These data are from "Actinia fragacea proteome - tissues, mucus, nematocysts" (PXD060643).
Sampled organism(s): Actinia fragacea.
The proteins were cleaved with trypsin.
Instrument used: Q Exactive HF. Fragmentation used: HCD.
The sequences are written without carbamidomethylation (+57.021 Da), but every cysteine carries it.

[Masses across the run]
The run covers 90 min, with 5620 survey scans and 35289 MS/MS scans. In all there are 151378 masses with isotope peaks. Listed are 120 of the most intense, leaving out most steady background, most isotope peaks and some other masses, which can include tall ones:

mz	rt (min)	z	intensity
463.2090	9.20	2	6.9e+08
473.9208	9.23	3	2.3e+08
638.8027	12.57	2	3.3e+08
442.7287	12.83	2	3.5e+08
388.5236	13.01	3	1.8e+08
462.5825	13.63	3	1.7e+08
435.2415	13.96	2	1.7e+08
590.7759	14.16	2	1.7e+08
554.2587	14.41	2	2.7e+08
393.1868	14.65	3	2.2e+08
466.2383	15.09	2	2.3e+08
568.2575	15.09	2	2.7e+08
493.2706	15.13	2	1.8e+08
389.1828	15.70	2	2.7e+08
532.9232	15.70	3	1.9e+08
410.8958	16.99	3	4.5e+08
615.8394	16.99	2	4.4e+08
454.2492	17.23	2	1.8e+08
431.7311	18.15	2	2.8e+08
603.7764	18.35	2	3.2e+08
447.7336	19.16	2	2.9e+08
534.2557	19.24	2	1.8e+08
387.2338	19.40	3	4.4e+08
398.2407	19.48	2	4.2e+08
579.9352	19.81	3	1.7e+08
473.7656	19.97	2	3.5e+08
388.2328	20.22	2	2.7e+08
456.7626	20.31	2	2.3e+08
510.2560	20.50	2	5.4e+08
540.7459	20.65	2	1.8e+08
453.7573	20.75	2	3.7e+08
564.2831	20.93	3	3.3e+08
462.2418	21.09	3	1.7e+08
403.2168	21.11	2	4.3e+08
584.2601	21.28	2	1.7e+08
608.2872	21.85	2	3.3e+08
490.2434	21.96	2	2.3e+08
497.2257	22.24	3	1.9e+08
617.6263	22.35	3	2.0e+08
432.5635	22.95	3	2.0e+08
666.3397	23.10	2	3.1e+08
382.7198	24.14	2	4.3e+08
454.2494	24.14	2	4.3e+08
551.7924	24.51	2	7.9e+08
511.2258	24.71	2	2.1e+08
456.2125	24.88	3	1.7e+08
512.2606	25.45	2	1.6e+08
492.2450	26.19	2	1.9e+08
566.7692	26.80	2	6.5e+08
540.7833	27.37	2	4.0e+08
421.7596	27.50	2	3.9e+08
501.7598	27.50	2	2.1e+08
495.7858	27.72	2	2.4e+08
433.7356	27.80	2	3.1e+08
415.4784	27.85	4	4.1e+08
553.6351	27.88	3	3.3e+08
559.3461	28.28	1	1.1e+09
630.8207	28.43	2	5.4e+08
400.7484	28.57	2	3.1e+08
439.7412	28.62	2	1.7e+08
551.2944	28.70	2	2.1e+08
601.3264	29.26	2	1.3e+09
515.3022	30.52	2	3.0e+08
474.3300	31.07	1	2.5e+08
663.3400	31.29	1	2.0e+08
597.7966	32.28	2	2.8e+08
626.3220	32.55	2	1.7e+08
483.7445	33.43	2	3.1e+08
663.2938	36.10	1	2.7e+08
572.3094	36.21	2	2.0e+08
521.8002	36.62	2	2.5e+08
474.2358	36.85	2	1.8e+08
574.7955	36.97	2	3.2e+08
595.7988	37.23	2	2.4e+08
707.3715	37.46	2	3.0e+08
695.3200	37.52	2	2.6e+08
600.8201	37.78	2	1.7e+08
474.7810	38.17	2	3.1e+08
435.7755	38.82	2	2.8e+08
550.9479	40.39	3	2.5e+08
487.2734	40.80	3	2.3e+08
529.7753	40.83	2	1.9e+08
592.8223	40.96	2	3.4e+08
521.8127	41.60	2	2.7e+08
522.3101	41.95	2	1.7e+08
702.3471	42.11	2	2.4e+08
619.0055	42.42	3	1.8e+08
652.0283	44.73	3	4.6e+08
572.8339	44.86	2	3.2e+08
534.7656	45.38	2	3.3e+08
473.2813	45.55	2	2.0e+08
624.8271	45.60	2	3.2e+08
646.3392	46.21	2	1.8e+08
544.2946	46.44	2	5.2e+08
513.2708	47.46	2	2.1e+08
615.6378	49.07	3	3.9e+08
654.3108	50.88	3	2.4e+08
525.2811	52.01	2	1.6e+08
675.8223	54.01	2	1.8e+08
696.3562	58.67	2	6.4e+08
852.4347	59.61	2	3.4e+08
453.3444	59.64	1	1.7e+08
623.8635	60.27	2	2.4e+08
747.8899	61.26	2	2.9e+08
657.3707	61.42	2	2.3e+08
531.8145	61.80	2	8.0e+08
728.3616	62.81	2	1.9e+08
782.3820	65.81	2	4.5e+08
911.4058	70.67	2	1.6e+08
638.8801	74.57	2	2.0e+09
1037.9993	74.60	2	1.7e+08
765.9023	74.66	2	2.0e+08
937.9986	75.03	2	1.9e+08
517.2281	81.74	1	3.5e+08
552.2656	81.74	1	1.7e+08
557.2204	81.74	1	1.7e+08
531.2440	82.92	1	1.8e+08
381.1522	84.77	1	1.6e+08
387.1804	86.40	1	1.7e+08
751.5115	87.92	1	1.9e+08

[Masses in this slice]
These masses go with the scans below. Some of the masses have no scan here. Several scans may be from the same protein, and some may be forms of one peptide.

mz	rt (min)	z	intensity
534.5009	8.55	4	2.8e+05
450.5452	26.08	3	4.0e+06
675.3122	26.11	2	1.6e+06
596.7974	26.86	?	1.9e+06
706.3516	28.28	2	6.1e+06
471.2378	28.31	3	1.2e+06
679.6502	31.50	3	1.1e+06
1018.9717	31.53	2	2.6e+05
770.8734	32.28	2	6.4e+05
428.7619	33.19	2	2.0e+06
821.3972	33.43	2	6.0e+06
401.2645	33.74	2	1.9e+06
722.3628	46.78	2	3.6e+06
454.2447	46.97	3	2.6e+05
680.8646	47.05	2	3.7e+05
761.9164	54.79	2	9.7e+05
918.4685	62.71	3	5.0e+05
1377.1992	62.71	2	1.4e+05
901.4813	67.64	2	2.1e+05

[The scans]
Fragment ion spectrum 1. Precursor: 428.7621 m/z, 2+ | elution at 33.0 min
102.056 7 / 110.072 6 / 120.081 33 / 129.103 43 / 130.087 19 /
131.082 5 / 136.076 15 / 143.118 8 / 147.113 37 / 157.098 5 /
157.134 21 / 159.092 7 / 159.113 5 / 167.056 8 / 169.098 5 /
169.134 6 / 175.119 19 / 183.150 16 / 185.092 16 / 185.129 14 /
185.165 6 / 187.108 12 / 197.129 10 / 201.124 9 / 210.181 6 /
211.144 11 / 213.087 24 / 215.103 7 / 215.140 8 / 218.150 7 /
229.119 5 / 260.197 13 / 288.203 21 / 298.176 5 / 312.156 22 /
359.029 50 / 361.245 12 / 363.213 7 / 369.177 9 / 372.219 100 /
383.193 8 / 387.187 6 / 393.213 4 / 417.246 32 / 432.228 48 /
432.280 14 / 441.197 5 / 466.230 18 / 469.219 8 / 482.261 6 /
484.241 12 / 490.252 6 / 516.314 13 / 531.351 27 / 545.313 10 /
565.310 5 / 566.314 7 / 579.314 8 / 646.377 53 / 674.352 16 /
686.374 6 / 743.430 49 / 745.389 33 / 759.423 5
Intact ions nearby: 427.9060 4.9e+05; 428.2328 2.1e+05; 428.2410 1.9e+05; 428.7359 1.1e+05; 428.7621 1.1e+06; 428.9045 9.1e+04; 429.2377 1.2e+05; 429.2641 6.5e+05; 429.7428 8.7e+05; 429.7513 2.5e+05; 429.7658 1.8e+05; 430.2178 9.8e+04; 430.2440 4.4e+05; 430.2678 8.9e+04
Fragment annotation:
147.113  y(1)
260.197  y(2)
361.245  y(3)
432.280  y(4)
531.351  y(5)
646.377  y(6)
743.430  y(7)
372.219  y(7) 2+
211.144  b(2)
129.103  y(1)-H2O
130.087  y(1)-NH3
363.213  y(7)-H2O 2+
579.314  b(6)-H2O
183.150  a(2)
298.176  a(3)
312.156  int PDV
383.193  int PDVA
387.187  int DVAT
484.241  int PDVAT
Rank 1: LPDVATIK
Assignment confidence: 99%
Source protein: Uncharacterized protein LOC116303960 (LOC116303960, A0A6P8IT64, Actinia tenebrosa)

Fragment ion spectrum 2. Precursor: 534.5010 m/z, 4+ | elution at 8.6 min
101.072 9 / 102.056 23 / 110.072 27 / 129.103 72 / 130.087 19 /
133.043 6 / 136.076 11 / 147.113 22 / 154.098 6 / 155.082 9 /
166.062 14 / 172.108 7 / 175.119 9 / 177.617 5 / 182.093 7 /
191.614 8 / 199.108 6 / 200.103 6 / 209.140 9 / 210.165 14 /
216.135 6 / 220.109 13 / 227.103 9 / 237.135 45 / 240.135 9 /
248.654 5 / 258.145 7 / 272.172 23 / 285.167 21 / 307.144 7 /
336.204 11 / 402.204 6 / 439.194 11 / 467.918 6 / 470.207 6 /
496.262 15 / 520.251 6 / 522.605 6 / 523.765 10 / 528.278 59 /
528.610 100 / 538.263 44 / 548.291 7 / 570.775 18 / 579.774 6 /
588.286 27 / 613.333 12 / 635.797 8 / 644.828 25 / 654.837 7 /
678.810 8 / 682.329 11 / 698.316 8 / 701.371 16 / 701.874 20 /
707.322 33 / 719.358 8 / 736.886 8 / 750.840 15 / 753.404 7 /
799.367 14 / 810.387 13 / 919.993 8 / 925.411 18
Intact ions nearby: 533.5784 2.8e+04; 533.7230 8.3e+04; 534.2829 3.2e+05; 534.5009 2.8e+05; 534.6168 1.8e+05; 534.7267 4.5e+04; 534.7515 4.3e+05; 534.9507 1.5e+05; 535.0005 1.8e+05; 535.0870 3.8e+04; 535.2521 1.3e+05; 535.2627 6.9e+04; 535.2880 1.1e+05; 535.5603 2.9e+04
Fragment annotation:
175.119  y(1)
272.172  y(2)
496.262  y(4)
682.329  y(6)
810.387  y(7)
925.411  y(8)
570.775  y(10) 2+
678.810  y(12) 2+
707.322  y(13) 2+
750.840  y(14) 2+
799.367  y(15) 2+
237.135  b(2)
336.204  b(3)
538.263  b(5)
698.316  y(13)-H2O 2+
520.251  b(5)-H2O
209.140  a(2)
439.194  int HVSD
101.072  immonium Q
102.056  immonium E
110.072  immonium H
Rank 1: VHVSDPSGSESKDQGESHPR
Assignment confidence: 99%
Source protein: Inactive rhomboid protein 1-like isoform X1 (LOC116291191, A0A6P8HNC9, Actinia tenebrosa)

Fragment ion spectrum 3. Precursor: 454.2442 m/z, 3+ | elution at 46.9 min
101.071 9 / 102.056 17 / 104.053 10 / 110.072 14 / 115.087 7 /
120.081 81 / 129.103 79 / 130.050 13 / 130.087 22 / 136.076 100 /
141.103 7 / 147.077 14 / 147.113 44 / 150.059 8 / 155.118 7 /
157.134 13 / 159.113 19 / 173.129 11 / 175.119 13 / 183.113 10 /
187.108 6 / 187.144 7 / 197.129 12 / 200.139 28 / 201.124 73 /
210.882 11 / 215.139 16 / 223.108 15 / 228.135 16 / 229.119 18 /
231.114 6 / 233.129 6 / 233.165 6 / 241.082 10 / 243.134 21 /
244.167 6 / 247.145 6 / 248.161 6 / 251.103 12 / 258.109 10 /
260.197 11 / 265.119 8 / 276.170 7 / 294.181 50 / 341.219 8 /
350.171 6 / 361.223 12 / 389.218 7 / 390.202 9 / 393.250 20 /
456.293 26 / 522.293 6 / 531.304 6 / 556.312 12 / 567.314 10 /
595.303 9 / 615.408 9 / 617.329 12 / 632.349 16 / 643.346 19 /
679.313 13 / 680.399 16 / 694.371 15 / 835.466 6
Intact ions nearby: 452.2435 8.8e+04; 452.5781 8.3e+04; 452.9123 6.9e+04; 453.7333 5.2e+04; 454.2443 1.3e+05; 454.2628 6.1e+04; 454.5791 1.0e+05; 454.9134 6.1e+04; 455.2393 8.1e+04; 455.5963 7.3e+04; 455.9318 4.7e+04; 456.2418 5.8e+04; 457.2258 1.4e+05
Fragment annotation:
147.113  y(1)
294.181  y(2)
393.250  y(3)
197.129  y(3) 2+
556.312  y(4)
643.346  y(5)
229.119  b(2)
617.329  b(5)
129.103  y(1)-H2O
130.087  y(1)-NH3
276.170  y(2)-H2O
201.124  a(2)
223.108  int SY-CO
247.145  int VF
251.103  int SY
265.119  int YT
350.171  int SYV
389.218  int KPY
120.081  immonium F
136.076  immonium Y
Rank 1: DLKPYTSYVFK
Assignment confidence: 99%
Source protein: Hemicentin-1-like (LOC116295559, A0A6P8I2Y8, Actinia tenebrosa)

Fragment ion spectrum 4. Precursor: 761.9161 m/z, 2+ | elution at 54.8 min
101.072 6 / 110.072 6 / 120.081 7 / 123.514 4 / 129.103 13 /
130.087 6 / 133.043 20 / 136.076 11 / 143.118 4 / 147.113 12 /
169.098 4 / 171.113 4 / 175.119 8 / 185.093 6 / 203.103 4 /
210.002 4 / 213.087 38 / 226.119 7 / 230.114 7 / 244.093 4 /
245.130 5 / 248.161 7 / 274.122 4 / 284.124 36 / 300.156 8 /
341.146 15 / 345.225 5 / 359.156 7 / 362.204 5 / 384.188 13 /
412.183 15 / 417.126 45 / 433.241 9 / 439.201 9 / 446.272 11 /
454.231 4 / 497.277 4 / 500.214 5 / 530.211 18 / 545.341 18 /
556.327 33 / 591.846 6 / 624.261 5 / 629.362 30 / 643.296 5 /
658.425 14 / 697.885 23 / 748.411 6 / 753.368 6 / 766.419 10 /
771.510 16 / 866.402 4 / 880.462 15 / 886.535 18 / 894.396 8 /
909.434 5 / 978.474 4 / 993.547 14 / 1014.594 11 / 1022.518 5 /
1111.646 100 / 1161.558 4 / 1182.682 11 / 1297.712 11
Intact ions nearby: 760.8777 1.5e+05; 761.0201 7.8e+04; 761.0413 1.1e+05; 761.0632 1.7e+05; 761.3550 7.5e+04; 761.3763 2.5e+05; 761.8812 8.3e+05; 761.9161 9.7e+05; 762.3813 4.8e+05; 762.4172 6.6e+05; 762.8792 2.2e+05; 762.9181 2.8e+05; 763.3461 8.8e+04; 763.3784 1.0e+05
Fragment annotation:
175.119  y(1)
345.225  y(3)
446.272  y(4)
545.341  y(5)
658.425  y(6)
771.510  y(7)
886.535  y(8)
1014.594  y(9)
1111.646  y(10)
556.327  y(10) 2+
1182.682  y(11)
591.846  y(11) 2+
1297.712  y(12)
697.885  y(13) 2+
226.119  b(3)
341.146  b(4)
412.183  b(5)
101.072  a(2)
384.188  a(5)
143.118  int GI-CO
169.098  int AP
171.113  int GI
185.093  int PD-CO
213.087  int PD
244.093  int QD
284.124  int APD
454.231  int PQDL
624.261  int PDAPQD
Rank 1: GAPDAPQDLIVTGIR
Assignment confidence: 99%
Source protein: Hemicentin-1-like (LOC116295559, A0A6P8I2Y8, Actinia tenebrosa)

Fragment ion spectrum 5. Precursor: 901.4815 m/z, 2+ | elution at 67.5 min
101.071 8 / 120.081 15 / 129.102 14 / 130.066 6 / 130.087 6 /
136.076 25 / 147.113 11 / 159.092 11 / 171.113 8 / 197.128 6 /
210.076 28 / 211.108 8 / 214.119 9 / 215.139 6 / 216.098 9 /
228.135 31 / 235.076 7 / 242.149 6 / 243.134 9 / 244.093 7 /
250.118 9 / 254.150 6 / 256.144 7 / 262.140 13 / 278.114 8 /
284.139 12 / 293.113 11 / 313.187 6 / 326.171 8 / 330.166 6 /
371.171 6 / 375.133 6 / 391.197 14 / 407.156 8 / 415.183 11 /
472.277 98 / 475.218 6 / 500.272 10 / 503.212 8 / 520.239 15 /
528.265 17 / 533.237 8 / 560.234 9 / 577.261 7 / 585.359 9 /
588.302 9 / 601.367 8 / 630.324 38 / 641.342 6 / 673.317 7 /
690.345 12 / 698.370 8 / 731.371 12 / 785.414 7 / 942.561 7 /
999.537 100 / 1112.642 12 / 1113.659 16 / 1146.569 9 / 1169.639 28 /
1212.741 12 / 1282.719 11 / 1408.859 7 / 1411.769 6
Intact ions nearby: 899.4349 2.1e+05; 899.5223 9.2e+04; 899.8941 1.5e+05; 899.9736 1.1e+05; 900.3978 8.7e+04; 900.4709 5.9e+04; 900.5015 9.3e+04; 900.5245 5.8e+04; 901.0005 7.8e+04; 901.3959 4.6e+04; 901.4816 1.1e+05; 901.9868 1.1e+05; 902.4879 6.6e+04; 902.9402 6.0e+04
Fragment annotation:
147.113  y(1)
262.140  y(2)
472.277  y(4)
585.359  y(5)
999.537  y(9)
500.272  y(9) 2+
1169.639  y(11)
1282.719  y(12)
1411.769  y(13)
228.135  b(2)
391.197  b(3)
520.239  b(4)
690.345  b(6)
129.102  y(1)-H2O
130.087  y(1)-NH3
211.108  b(2)-NH3
503.212  b(4)-NH3
673.317  b(6)-NH3
785.414  b(7)-H2O
171.113  int LG
215.139  int EL-CO
243.134  int EL
250.118  int NY-CO
278.114  int NY
293.113  int YE
326.171  int PLD
330.166  int SEI
407.156  int NYE
415.183  int PTSE
528.265  int PTSEI
136.076  immonium Y
Rank 1: LNYELGIPTSEIPLDK
Assignment confidence: 99%
Source protein: isopentenyl-diphosphate Delta-isomerase (LOC116302803, A0A6P8IMK7, Actinia tenebrosa)

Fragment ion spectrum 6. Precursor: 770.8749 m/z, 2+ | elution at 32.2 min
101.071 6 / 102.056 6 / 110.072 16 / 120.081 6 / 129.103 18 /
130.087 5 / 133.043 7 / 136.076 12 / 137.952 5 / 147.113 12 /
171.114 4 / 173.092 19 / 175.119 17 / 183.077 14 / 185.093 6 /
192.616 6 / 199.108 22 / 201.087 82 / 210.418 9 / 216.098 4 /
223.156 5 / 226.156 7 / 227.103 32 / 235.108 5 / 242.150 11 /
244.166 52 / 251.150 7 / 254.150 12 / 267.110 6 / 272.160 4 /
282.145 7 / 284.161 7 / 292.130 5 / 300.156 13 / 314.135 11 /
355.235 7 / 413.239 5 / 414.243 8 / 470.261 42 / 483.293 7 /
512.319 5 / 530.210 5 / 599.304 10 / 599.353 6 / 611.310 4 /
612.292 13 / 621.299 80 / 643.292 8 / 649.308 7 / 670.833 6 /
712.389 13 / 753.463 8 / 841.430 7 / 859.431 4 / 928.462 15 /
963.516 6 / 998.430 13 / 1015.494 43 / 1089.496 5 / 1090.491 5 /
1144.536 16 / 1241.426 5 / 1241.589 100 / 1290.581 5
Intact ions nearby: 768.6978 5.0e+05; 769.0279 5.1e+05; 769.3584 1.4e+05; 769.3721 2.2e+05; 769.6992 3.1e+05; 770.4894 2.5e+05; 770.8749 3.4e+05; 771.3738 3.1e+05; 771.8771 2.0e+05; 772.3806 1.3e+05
Fragment annotation:
147.113  y(1)
244.166  y(2)
470.261  y(4)
599.304  y(5)
712.389  y(6)
841.430  y(7)
928.462  y(8)
1015.494  y(9)
1144.536  y(10)
1241.589  y(11)
621.299  y(11) 2+
670.833  y(12) 2+
201.087  b(2)
300.156  b(3)
129.103  y(1)-H2O
130.087  y(1)-NH3
226.156  y(2)-H2O
612.292  y(11)-H2O 2+
183.077  b(2)-H2O
282.145  b(3)-H2O
102.056  a(1)
173.092  a(2)
272.160  a(3)
171.114  int AV
199.108  int PE-CO
227.103  int PE
314.135  int PES
530.210  int PESSE
643.292  int PESSEL
Rank 1: EAVPESSELEPEPK
Assignment confidence: 99%
Source protein: Secreted acidic protein 1A-like isoform X1 (LOC116296529, A0A6P8HVI0, Actinia tenebrosa)

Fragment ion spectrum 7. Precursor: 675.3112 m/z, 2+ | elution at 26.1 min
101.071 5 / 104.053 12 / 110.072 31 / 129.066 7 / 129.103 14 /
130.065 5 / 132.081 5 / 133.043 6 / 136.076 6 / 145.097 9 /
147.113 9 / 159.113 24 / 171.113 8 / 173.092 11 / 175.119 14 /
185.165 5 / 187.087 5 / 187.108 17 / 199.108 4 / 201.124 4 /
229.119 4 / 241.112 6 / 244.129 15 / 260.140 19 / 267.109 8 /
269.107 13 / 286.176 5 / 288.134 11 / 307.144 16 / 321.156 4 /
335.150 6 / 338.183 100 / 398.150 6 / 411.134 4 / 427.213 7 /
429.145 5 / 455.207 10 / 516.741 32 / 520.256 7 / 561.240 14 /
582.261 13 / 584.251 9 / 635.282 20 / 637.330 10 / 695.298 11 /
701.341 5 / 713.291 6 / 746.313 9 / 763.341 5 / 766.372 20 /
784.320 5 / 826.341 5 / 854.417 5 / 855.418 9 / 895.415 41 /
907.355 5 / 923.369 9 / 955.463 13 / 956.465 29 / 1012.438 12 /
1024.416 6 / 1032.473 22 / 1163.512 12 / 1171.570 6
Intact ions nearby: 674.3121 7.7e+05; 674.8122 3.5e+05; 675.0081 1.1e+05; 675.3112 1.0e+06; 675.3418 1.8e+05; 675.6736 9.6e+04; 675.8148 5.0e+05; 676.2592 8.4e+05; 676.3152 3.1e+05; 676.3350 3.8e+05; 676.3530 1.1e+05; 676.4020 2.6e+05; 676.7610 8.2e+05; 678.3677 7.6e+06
Fragment annotation:
175.119  y(1)
338.183  y(2)
637.330  y(5)
766.372  y(6)
895.415  y(7)
1032.473  y(8)
516.741  y(8) 2+
1163.512  y(9)
582.261  y(9) 2+
187.108  b(2)
455.207  b(4)
584.251  b(5)
713.291  b(6)
1012.438  b(9)
321.156  y(2)-NH3
159.113  a(2)
427.213  a(4)
201.124  int LD-CO
229.119  int LD
241.112  int MH-CO
267.109  int HE
269.107  int MH
398.150  int MHE
104.053  immonium M
110.072  immonium H
136.076  immonium Y
Rank 1: SVMHEEALDYR
Assignment confidence: 99%
Source protein: Golgi apparatus protein 1-like isoform X1 (LOC116292546, A0A6P8HIS0, Actinia tenebrosa)

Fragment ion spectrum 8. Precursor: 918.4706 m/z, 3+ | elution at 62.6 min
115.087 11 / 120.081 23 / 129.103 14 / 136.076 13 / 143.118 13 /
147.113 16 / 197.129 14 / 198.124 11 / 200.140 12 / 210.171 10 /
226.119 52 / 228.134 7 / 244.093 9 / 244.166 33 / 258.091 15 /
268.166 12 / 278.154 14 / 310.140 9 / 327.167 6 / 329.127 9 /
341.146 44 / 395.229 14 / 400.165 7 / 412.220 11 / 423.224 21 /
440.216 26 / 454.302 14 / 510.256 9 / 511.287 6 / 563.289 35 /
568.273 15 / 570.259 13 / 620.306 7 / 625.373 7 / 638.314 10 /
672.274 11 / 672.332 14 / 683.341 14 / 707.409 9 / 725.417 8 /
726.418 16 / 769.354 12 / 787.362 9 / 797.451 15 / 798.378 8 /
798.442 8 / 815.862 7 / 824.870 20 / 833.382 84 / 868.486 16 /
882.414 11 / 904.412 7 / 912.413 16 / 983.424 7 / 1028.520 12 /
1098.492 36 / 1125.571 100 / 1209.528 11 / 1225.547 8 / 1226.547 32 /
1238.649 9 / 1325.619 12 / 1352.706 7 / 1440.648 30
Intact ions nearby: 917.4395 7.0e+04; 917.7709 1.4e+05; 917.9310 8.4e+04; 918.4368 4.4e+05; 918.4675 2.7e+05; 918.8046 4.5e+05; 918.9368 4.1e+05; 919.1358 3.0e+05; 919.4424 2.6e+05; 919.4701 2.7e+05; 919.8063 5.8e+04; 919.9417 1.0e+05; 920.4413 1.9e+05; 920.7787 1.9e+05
Fragment annotation:
147.113  y(1)
244.166  y(2)
454.302  y(4)
625.373  y(6)
726.418  y(7)
797.451  y(8)
868.486  y(9)
1028.520  y(10)
1125.571  y(11)
563.289  y(11) 2+
1238.649  y(12)
1352.706  y(13)
511.287  b(5)
725.417  b(7)
129.103  y(1)-H2O
197.129  b(2)-H2O
268.166  b(3)-H2O
707.409  b(7)-H2O
327.167  int PQT
329.127  int PCA
400.165  int PCAA
120.081  immonium F
Rank 1: LTAPQTINEGQTFNLPCAATGNPLPK
Assignment confidence: 99%
Source protein: Hemicentin-1-like (LOC116295559, A0A6P8I2Y8, Actinia tenebrosa)

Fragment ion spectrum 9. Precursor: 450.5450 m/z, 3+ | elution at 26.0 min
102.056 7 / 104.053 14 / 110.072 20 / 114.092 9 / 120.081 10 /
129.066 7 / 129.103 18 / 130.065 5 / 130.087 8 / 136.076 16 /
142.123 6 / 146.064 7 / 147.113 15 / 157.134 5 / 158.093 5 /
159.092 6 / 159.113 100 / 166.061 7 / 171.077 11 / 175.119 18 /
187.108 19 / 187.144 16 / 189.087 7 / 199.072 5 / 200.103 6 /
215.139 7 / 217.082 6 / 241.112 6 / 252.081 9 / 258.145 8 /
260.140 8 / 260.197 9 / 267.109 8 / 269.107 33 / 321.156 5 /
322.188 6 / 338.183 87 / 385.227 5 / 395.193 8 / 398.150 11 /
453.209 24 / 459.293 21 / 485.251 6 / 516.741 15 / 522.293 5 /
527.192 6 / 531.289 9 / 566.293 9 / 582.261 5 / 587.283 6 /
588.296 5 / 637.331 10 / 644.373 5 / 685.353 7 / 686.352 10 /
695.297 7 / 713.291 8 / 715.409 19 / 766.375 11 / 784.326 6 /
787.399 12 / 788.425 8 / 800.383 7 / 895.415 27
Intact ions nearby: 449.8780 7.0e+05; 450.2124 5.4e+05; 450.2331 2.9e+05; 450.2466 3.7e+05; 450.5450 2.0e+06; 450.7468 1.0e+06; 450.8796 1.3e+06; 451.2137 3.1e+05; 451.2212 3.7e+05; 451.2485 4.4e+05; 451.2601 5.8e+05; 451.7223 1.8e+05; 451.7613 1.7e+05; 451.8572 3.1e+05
The same neutral mass as scan 7, at another charge and at about the same time. Recurring here: scan 7's b(6), y(1), y(2), y(5), y(6), y(7), y(8) 2+ and y(9) 2+.
Fragment annotation:
175.119  y(1)
338.183  y(2)
453.209  y(3)
566.293  y(4)
637.331  y(5)
766.375  y(6)
895.415  y(7)
516.741  y(8) 2+
582.261  y(9) 2+
187.108  b(2)
713.291  b(6)
784.326  b(7)
158.093  y(1)-NH3
321.156  y(2)-NH3
159.113  a(2)
241.112  int MH-CO
267.109  int HE
269.107  int MH
398.150  int MHE
527.192  int MHEE
102.056  immonium E
104.053  immonium M
110.072  immonium H
136.076  immonium Y
Rank 1: SVMHEEALDYR
Assignment confidence: 99%
Source protein: Golgi apparatus protein 1-like isoform X1 (LOC116292546, A0A6P8HIS0, Actinia tenebrosa)

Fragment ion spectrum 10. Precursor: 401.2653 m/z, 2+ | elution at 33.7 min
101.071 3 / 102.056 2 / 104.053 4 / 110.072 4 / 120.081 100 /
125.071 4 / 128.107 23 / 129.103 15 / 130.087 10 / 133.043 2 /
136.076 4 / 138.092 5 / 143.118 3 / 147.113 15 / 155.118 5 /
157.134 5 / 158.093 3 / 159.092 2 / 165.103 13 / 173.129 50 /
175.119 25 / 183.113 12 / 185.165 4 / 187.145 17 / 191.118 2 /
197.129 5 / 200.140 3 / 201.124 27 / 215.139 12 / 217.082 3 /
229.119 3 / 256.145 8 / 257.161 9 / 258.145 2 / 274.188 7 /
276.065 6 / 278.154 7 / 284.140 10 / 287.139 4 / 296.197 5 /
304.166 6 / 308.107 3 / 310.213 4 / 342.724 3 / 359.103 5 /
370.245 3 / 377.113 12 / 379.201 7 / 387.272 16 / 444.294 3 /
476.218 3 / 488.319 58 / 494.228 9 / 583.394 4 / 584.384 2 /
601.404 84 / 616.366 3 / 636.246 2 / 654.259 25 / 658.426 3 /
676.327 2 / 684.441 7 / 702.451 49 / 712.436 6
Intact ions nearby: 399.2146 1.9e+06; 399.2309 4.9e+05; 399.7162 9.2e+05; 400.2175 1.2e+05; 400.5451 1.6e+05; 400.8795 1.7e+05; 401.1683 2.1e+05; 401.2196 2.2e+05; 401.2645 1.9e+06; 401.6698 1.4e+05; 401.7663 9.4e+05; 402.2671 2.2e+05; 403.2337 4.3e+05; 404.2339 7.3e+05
Fragment annotation:
175.119  y(1)
274.188  y(2)
387.272  y(3)
488.319  y(4)
601.404  y(5)
702.451  y(6)
201.124  b(2)
158.093  y(1)-NH3
257.161  y(2)-NH3
370.245  y(3)-NH3
583.394  y(5)-H2O
684.441  y(6)-H2O
342.724  y(6)-H2O 2+
183.113  b(2)-H2O
296.197  b(3)-H2O
173.129  a(2)
187.145  int TL-CO
197.129  int TL-H2O
215.139  int TL
Rank 1: VTLTIVR
Assignment confidence: 99%
Source protein: Uncharacterized protein LOC116303960 (LOC116303960, A0A6P8IT64, Actinia tenebrosa)

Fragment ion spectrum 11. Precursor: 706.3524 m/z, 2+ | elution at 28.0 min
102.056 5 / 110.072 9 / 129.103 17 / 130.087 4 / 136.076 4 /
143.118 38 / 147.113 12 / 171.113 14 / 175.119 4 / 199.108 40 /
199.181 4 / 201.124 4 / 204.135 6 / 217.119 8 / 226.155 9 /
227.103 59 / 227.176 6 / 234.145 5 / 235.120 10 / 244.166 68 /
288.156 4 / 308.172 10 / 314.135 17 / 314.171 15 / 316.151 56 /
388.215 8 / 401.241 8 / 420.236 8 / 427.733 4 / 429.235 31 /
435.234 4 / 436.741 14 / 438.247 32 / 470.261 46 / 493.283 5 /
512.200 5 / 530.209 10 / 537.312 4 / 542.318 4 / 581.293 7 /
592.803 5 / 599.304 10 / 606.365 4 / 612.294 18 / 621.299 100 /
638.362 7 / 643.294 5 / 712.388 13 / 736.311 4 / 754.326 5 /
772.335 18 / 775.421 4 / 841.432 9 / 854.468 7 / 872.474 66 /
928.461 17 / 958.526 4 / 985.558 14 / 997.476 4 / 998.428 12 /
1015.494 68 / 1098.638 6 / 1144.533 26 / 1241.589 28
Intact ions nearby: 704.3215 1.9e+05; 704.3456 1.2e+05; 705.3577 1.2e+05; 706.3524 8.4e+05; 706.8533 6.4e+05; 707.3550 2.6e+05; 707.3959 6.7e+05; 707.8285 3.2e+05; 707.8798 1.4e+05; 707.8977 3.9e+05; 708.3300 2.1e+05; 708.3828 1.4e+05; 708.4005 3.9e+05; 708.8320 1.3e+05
Against scan 6, the neutral mass is about 129.05 Da lighter. Shared peaks include that scan's y(5), y(6), y(7), y(8), y(9), y(10), y(11) and y(11) 2+. Moved by the same mass: scan 6's b(3) to 171.113 (b(2) here).
Fragment annotation:
147.113  y(1)
244.166  y(2)
470.261  y(4)
599.304  y(5)
712.388  y(6)
841.432  y(7)
928.461  y(8)
1015.494  y(9)
1144.533  y(10)
1241.589  y(11)
621.299  y(11) 2+
171.113  b(2)
129.103  y(1)-H2O
130.087  y(1)-NH3
226.155  y(2)-H2O
581.293  y(5)-H2O
997.476  y(9)-H2O
612.294  y(11)-H2O 2+
143.118  a(2)
199.108  int PE-CO
227.103  int PE
314.135  int PES
530.209  int PESSE
643.294  int PESSEL
102.056  immonium E
Rank 1: AVPESSELEPEPK
Assignment confidence: 99%
Source protein: Secreted acidic protein 1A-like isoform X1 (LOC116296529, A0A6P8HVI0, Actinia tenebrosa)

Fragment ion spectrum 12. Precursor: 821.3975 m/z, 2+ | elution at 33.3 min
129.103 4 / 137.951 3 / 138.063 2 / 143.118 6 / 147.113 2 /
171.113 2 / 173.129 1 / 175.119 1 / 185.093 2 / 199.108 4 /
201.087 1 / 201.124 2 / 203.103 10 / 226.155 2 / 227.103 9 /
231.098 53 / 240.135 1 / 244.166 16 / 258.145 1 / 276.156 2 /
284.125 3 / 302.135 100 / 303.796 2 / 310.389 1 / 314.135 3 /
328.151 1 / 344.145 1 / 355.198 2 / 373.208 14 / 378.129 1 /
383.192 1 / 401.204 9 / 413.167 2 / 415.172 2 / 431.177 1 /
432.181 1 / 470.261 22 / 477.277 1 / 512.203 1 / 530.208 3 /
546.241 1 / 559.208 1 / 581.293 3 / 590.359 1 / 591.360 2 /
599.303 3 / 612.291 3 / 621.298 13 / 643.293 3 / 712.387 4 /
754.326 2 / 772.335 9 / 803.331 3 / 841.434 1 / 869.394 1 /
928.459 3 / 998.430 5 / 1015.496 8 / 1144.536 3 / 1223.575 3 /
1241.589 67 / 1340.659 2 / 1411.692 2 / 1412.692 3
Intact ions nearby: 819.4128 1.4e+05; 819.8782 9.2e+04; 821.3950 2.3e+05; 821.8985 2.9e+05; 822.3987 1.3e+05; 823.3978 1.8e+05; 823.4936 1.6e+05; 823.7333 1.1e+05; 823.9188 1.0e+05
Compared with scan 6, the neutral mass is about 101.05 Da heavier. Recurring here: that scan's y(5), y(6), y(7), y(8), y(9), y(10), y(11) and y(11) 2+. Moved by the same mass: that scan's b(2) to 302.135 (b(3) here), b(3) to 401.204 (b(4) here).
Fragment annotation:
147.113  y(1)
244.166  y(2)
373.208  y(3)
470.261  y(4)
599.303  y(5)
712.387  y(6)
841.434  y(7)
928.459  y(8)
1015.496  y(9)
1144.536  y(10)
1241.589  y(11)
621.298  y(11) 2+
1340.659  y(12)
1411.692  y(13)
231.098  b(2)
302.135  b(3)
401.204  b(4)
129.103  y(1)-H2O
226.155  y(2)-H2O
355.198  y(3)-H2O
581.293  y(5)-H2O
1223.575  y(11)-H2O
612.291  y(11)-H2O 2+
284.125  b(3)-H2O
383.192  b(4)-H2O
203.103  a(2)
143.118  int AV-CO
171.113  int AV
199.108  int PE-CO
201.087  int EA
227.103  int PE
314.135  int PES
530.208  int PESSE
643.293  int PESSEL
Rank 1: TEAVPESSELEPEPK
Assignment confidence: 99%
Source protein: Secreted acidic protein 1A-like isoform X1 (LOC116296529, A0A6P8HVI0, Actinia tenebrosa)

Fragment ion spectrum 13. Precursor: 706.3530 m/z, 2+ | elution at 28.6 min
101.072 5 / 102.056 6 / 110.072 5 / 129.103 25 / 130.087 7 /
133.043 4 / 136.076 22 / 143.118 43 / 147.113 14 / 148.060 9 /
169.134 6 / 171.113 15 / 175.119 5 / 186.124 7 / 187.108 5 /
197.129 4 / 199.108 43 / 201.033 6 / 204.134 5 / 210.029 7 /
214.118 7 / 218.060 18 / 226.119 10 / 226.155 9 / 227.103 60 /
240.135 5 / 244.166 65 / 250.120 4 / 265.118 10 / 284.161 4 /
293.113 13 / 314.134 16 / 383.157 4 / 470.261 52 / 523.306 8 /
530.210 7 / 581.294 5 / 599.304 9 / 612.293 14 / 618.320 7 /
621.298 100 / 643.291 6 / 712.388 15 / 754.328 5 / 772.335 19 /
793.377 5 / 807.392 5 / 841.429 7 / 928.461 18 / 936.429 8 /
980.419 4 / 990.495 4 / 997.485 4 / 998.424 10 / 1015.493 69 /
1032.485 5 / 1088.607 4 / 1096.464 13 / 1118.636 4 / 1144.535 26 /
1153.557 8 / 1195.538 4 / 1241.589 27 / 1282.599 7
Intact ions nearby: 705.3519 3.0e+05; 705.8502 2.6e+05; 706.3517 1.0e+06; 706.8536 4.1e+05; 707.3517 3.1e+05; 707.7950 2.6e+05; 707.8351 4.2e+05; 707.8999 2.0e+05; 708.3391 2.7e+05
Same precursor as scan 11. The peaks in common include scan 11's y(5), y(6), y(7), y(8), y(9), y(10), y(11) and y(11) 2+.
Fragment annotation:
147.113  y(1)
244.166  y(2)
470.261  y(4)
599.304  y(5)
712.388  y(6)
841.429  y(7)
928.461  y(8)
1015.493  y(9)
1144.535  y(10)
1241.589  y(11)
621.298  y(11) 2+
171.113  b(2)
129.103  y(1)-H2O
130.087  y(1)-NH3
226.155  y(2)-H2O
581.294  y(5)-H2O
997.485  y(9)-H2O
612.293  y(11)-H2O 2+
143.118  a(2)
169.134  int VP-CO
197.129  int VP
199.108  int PE-CO
227.103  int PE
314.134  int PES
530.210  int PESSE
643.291  int PESSEL
102.056  immonium E
Rank 1: AVPESSELEPEPK
Assignment confidence: 99%
Source protein: Secreted acidic protein 1A-like isoform X1 (LOC116296529, A0A6P8HVI0, Actinia tenebrosa)

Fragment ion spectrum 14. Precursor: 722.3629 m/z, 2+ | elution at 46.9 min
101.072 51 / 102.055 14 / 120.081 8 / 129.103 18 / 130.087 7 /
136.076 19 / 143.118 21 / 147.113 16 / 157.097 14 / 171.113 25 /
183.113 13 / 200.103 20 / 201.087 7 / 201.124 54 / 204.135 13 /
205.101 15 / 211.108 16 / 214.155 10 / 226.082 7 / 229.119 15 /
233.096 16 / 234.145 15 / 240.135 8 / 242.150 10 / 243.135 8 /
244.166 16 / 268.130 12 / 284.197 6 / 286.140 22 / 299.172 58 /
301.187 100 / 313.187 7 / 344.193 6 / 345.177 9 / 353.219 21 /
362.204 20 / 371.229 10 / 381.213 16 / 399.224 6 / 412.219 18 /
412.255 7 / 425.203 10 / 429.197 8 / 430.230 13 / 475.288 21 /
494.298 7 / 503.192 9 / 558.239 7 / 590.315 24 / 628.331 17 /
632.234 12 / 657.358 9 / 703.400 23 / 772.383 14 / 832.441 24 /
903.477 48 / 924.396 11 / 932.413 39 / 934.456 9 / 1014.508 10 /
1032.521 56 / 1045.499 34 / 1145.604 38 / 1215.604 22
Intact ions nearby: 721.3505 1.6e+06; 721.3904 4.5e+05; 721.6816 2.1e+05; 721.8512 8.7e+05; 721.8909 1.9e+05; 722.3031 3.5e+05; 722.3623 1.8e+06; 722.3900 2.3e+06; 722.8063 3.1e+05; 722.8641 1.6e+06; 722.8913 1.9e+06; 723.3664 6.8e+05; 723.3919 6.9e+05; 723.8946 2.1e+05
Fragment annotation:
147.113  y(1)
204.135  y(2)
301.187  y(3)
430.230  y(4)
657.358  y(6)
772.383  y(7)
932.413  y(8)
1045.499  y(9)
1215.604  y(11)
229.119  b(2)
286.140  b(3)
399.224  b(4)
129.103  y(1)-H2O
130.087  y(1)-NH3
412.219  y(4)-H2O
211.108  b(2)-H2O
268.130  b(3)-H2O
381.213  b(4)-H2O
494.298  b(5)-H2O
102.055  a(1)
201.124  a(2)
371.229  a(4)
284.197  int GLL
503.192  int LCDN
Rank 1: EVGLLCDNIEPGK
Assignment confidence: 99%
Source protein: Golgi apparatus protein 1-like isoform X1 (LOC116292546, A0A6P8HIS0, Actinia tenebrosa)
Another precursor seems to contribute: VAQLEAEIDIQSK, 2+, precursor 722.39. Ions: b(2) 171.113, y(2) 234.145, b(3) 299.172, y(3) 362.204, b(4) 412.255, y(4) 475.288, y(5) 590.315, y(6) 703.400, y(7) 832.441, y(8) 903.477, y(9) 1032.521, y(10) 1145.604

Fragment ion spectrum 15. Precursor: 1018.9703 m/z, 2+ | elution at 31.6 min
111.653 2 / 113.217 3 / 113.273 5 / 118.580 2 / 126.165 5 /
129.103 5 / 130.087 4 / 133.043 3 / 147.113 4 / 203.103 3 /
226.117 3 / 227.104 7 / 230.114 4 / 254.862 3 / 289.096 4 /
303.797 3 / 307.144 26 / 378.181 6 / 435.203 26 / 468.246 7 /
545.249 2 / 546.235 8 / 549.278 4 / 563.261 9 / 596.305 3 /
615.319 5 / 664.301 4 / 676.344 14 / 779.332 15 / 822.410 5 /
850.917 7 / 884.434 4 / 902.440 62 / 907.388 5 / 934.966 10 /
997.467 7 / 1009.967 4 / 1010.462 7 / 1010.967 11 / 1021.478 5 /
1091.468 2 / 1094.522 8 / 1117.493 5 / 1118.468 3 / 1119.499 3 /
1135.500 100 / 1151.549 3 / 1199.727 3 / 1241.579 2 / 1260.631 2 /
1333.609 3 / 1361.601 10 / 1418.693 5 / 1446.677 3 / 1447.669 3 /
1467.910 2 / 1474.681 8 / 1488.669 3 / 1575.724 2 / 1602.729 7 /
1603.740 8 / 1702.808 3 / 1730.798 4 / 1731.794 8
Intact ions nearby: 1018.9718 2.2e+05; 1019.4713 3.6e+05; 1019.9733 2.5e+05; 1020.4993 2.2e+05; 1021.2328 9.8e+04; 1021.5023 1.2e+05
Fragment annotation:
147.113  y(1)
307.144  y(2)
378.181  y(3)
435.203  y(4)
563.261  y(5)
676.344  y(6)
902.440  y(8)
1488.669  y(13)
230.114  b(2)
549.278  b(4)
664.301  b(5)
779.332  b(6)
907.388  b(7)
1135.500  b(9)
1361.601  b(11)
1474.681  b(12)
1602.729  b(13)
1730.798  b(15)
129.103  y(1)-H2O
130.087  y(1)-NH3
546.235  y(5)-NH3
884.434  y(8)-H2O
1241.579  y(11)-NH3
1117.493  b(9)-H2O
1118.468  b(9)-NH3
1333.609  a(11)
1446.677  a(12)
1702.808  a(15)
1009.967  precursor-H2O 2+
1010.462  precursor-NH3 2+
227.104  int PE
289.096  int GAC
468.246  int PELQ
596.305  int PELQGA
133.043  immonium C(cam)
1010.967  precursor-NH3 2+ isotope
1447.669  a(12) isotope
1603.740  b(13) isotope
1731.794  b(15) isotope
Rank 1: TQYRDDQLDPELQGACK
Assignment confidence: 99%
Source protein: Golgi apparatus protein 1-like isoform X1 (LOC116292546, A0A6P8HIS0, Actinia tenebrosa)

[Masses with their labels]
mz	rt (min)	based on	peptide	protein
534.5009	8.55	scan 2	VHVSDPSGSESKDQGESHPR	Inactive rhomboid protein 1-like isoform X1 (A0A6P8HNC9)
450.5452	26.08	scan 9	SVMHEEALDYR	Golgi apparatus protein 1-like isoform X1 (A0A6P8HIS0)
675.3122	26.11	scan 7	SVMHEEALDYR	Golgi apparatus protein 1-like isoform X1 (A0A6P8HIS0)
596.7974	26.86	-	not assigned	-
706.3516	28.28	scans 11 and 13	AVPESSELEPEPK	Secreted acidic protein 1A-like isoform X1 (A0A6P8HVI0)
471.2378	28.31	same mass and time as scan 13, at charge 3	AVPESSELEPEPK	Secreted acidic protein 1A-like isoform X1 (A0A6P8HVI0)
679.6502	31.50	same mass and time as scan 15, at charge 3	TQYRDDQLDPELQGACK	Golgi apparatus protein 1-like isoform X1 (A0A6P8HIS0)
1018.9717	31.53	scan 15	TQYRDDQLDPELQGACK	Golgi apparatus protein 1-like isoform X1 (A0A6P8HIS0)
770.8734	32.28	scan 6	EAVPESSELEPEPK	Secreted acidic protein 1A-like isoform X1 (A0A6P8HVI0)
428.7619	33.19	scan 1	LPDVATIK	Uncharacterized protein LOC116303960 (A0A6P8IT64)
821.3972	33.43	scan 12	TEAVPESSELEPEPK	Secreted acidic protein 1A-like isoform X1 (A0A6P8HVI0)
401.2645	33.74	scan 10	VTLTIVR	Uncharacterized protein LOC116303960 (A0A6P8IT64)
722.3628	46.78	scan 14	EVGLLCDNIEPGK	Golgi apparatus protein 1-like isoform X1 (A0A6P8HIS0)
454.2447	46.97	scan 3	DLKPYTSYVFK	Hemicentin-1-like (A0A6P8I2Y8)
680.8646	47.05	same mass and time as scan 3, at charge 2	DLKPYTSYVFK	Hemicentin-1-like (A0A6P8I2Y8)
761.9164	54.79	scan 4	GAPDAPQDLIVTGIR	Hemicentin-1-like (A0A6P8I2Y8)
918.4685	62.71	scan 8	LTAPQTINEGQTFNLPCAATGNPLPK	Hemicentin-1-like (A0A6P8I2Y8)
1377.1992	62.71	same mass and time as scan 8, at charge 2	LTAPQTINEGQTFNLPCAATGNPLPK	Hemicentin-1-like (A0A6P8I2Y8)
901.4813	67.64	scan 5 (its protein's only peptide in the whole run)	LNYELGIPTSEIPLDK	isopentenyl-diphosphate Delta-isomerase (A0A6P8IMK7) (rests on one peptide)

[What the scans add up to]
- Scans 1 and 10: 2 peptides of Uncharacterized protein LOC116303960 (LOC116303960, A0A6P8IT64, Actinia tenebrosa). These scans cover residues 194-200 and 837-844 of its 1577 residues.
- Scans 3, 4 and 8: 3 peptides of Hemicentin-1-like (LOC116295559, A0A6P8I2Y8, Actinia tenebrosa). These scans cover residues 726-751, 1459-1473 and 1529-1539 of its 2152 residues.
- Scans 6, 11, 12 and 13: 3 peptides of Secreted acidic protein 1A-like isoform X1 (LOC116296529, A0A6P8HVI0, Actinia tenebrosa). These scans cover residues 36-50 of its 316 residues.
- Scans 7, 9, 14 and 15: 3 peptides of Golgi apparatus protein 1-like isoform X1 (LOC116292546, A0A6P8HIS0, Actinia tenebrosa). These scans cover residues 901-917, 956-966 and 978-990 of its 1141 residues.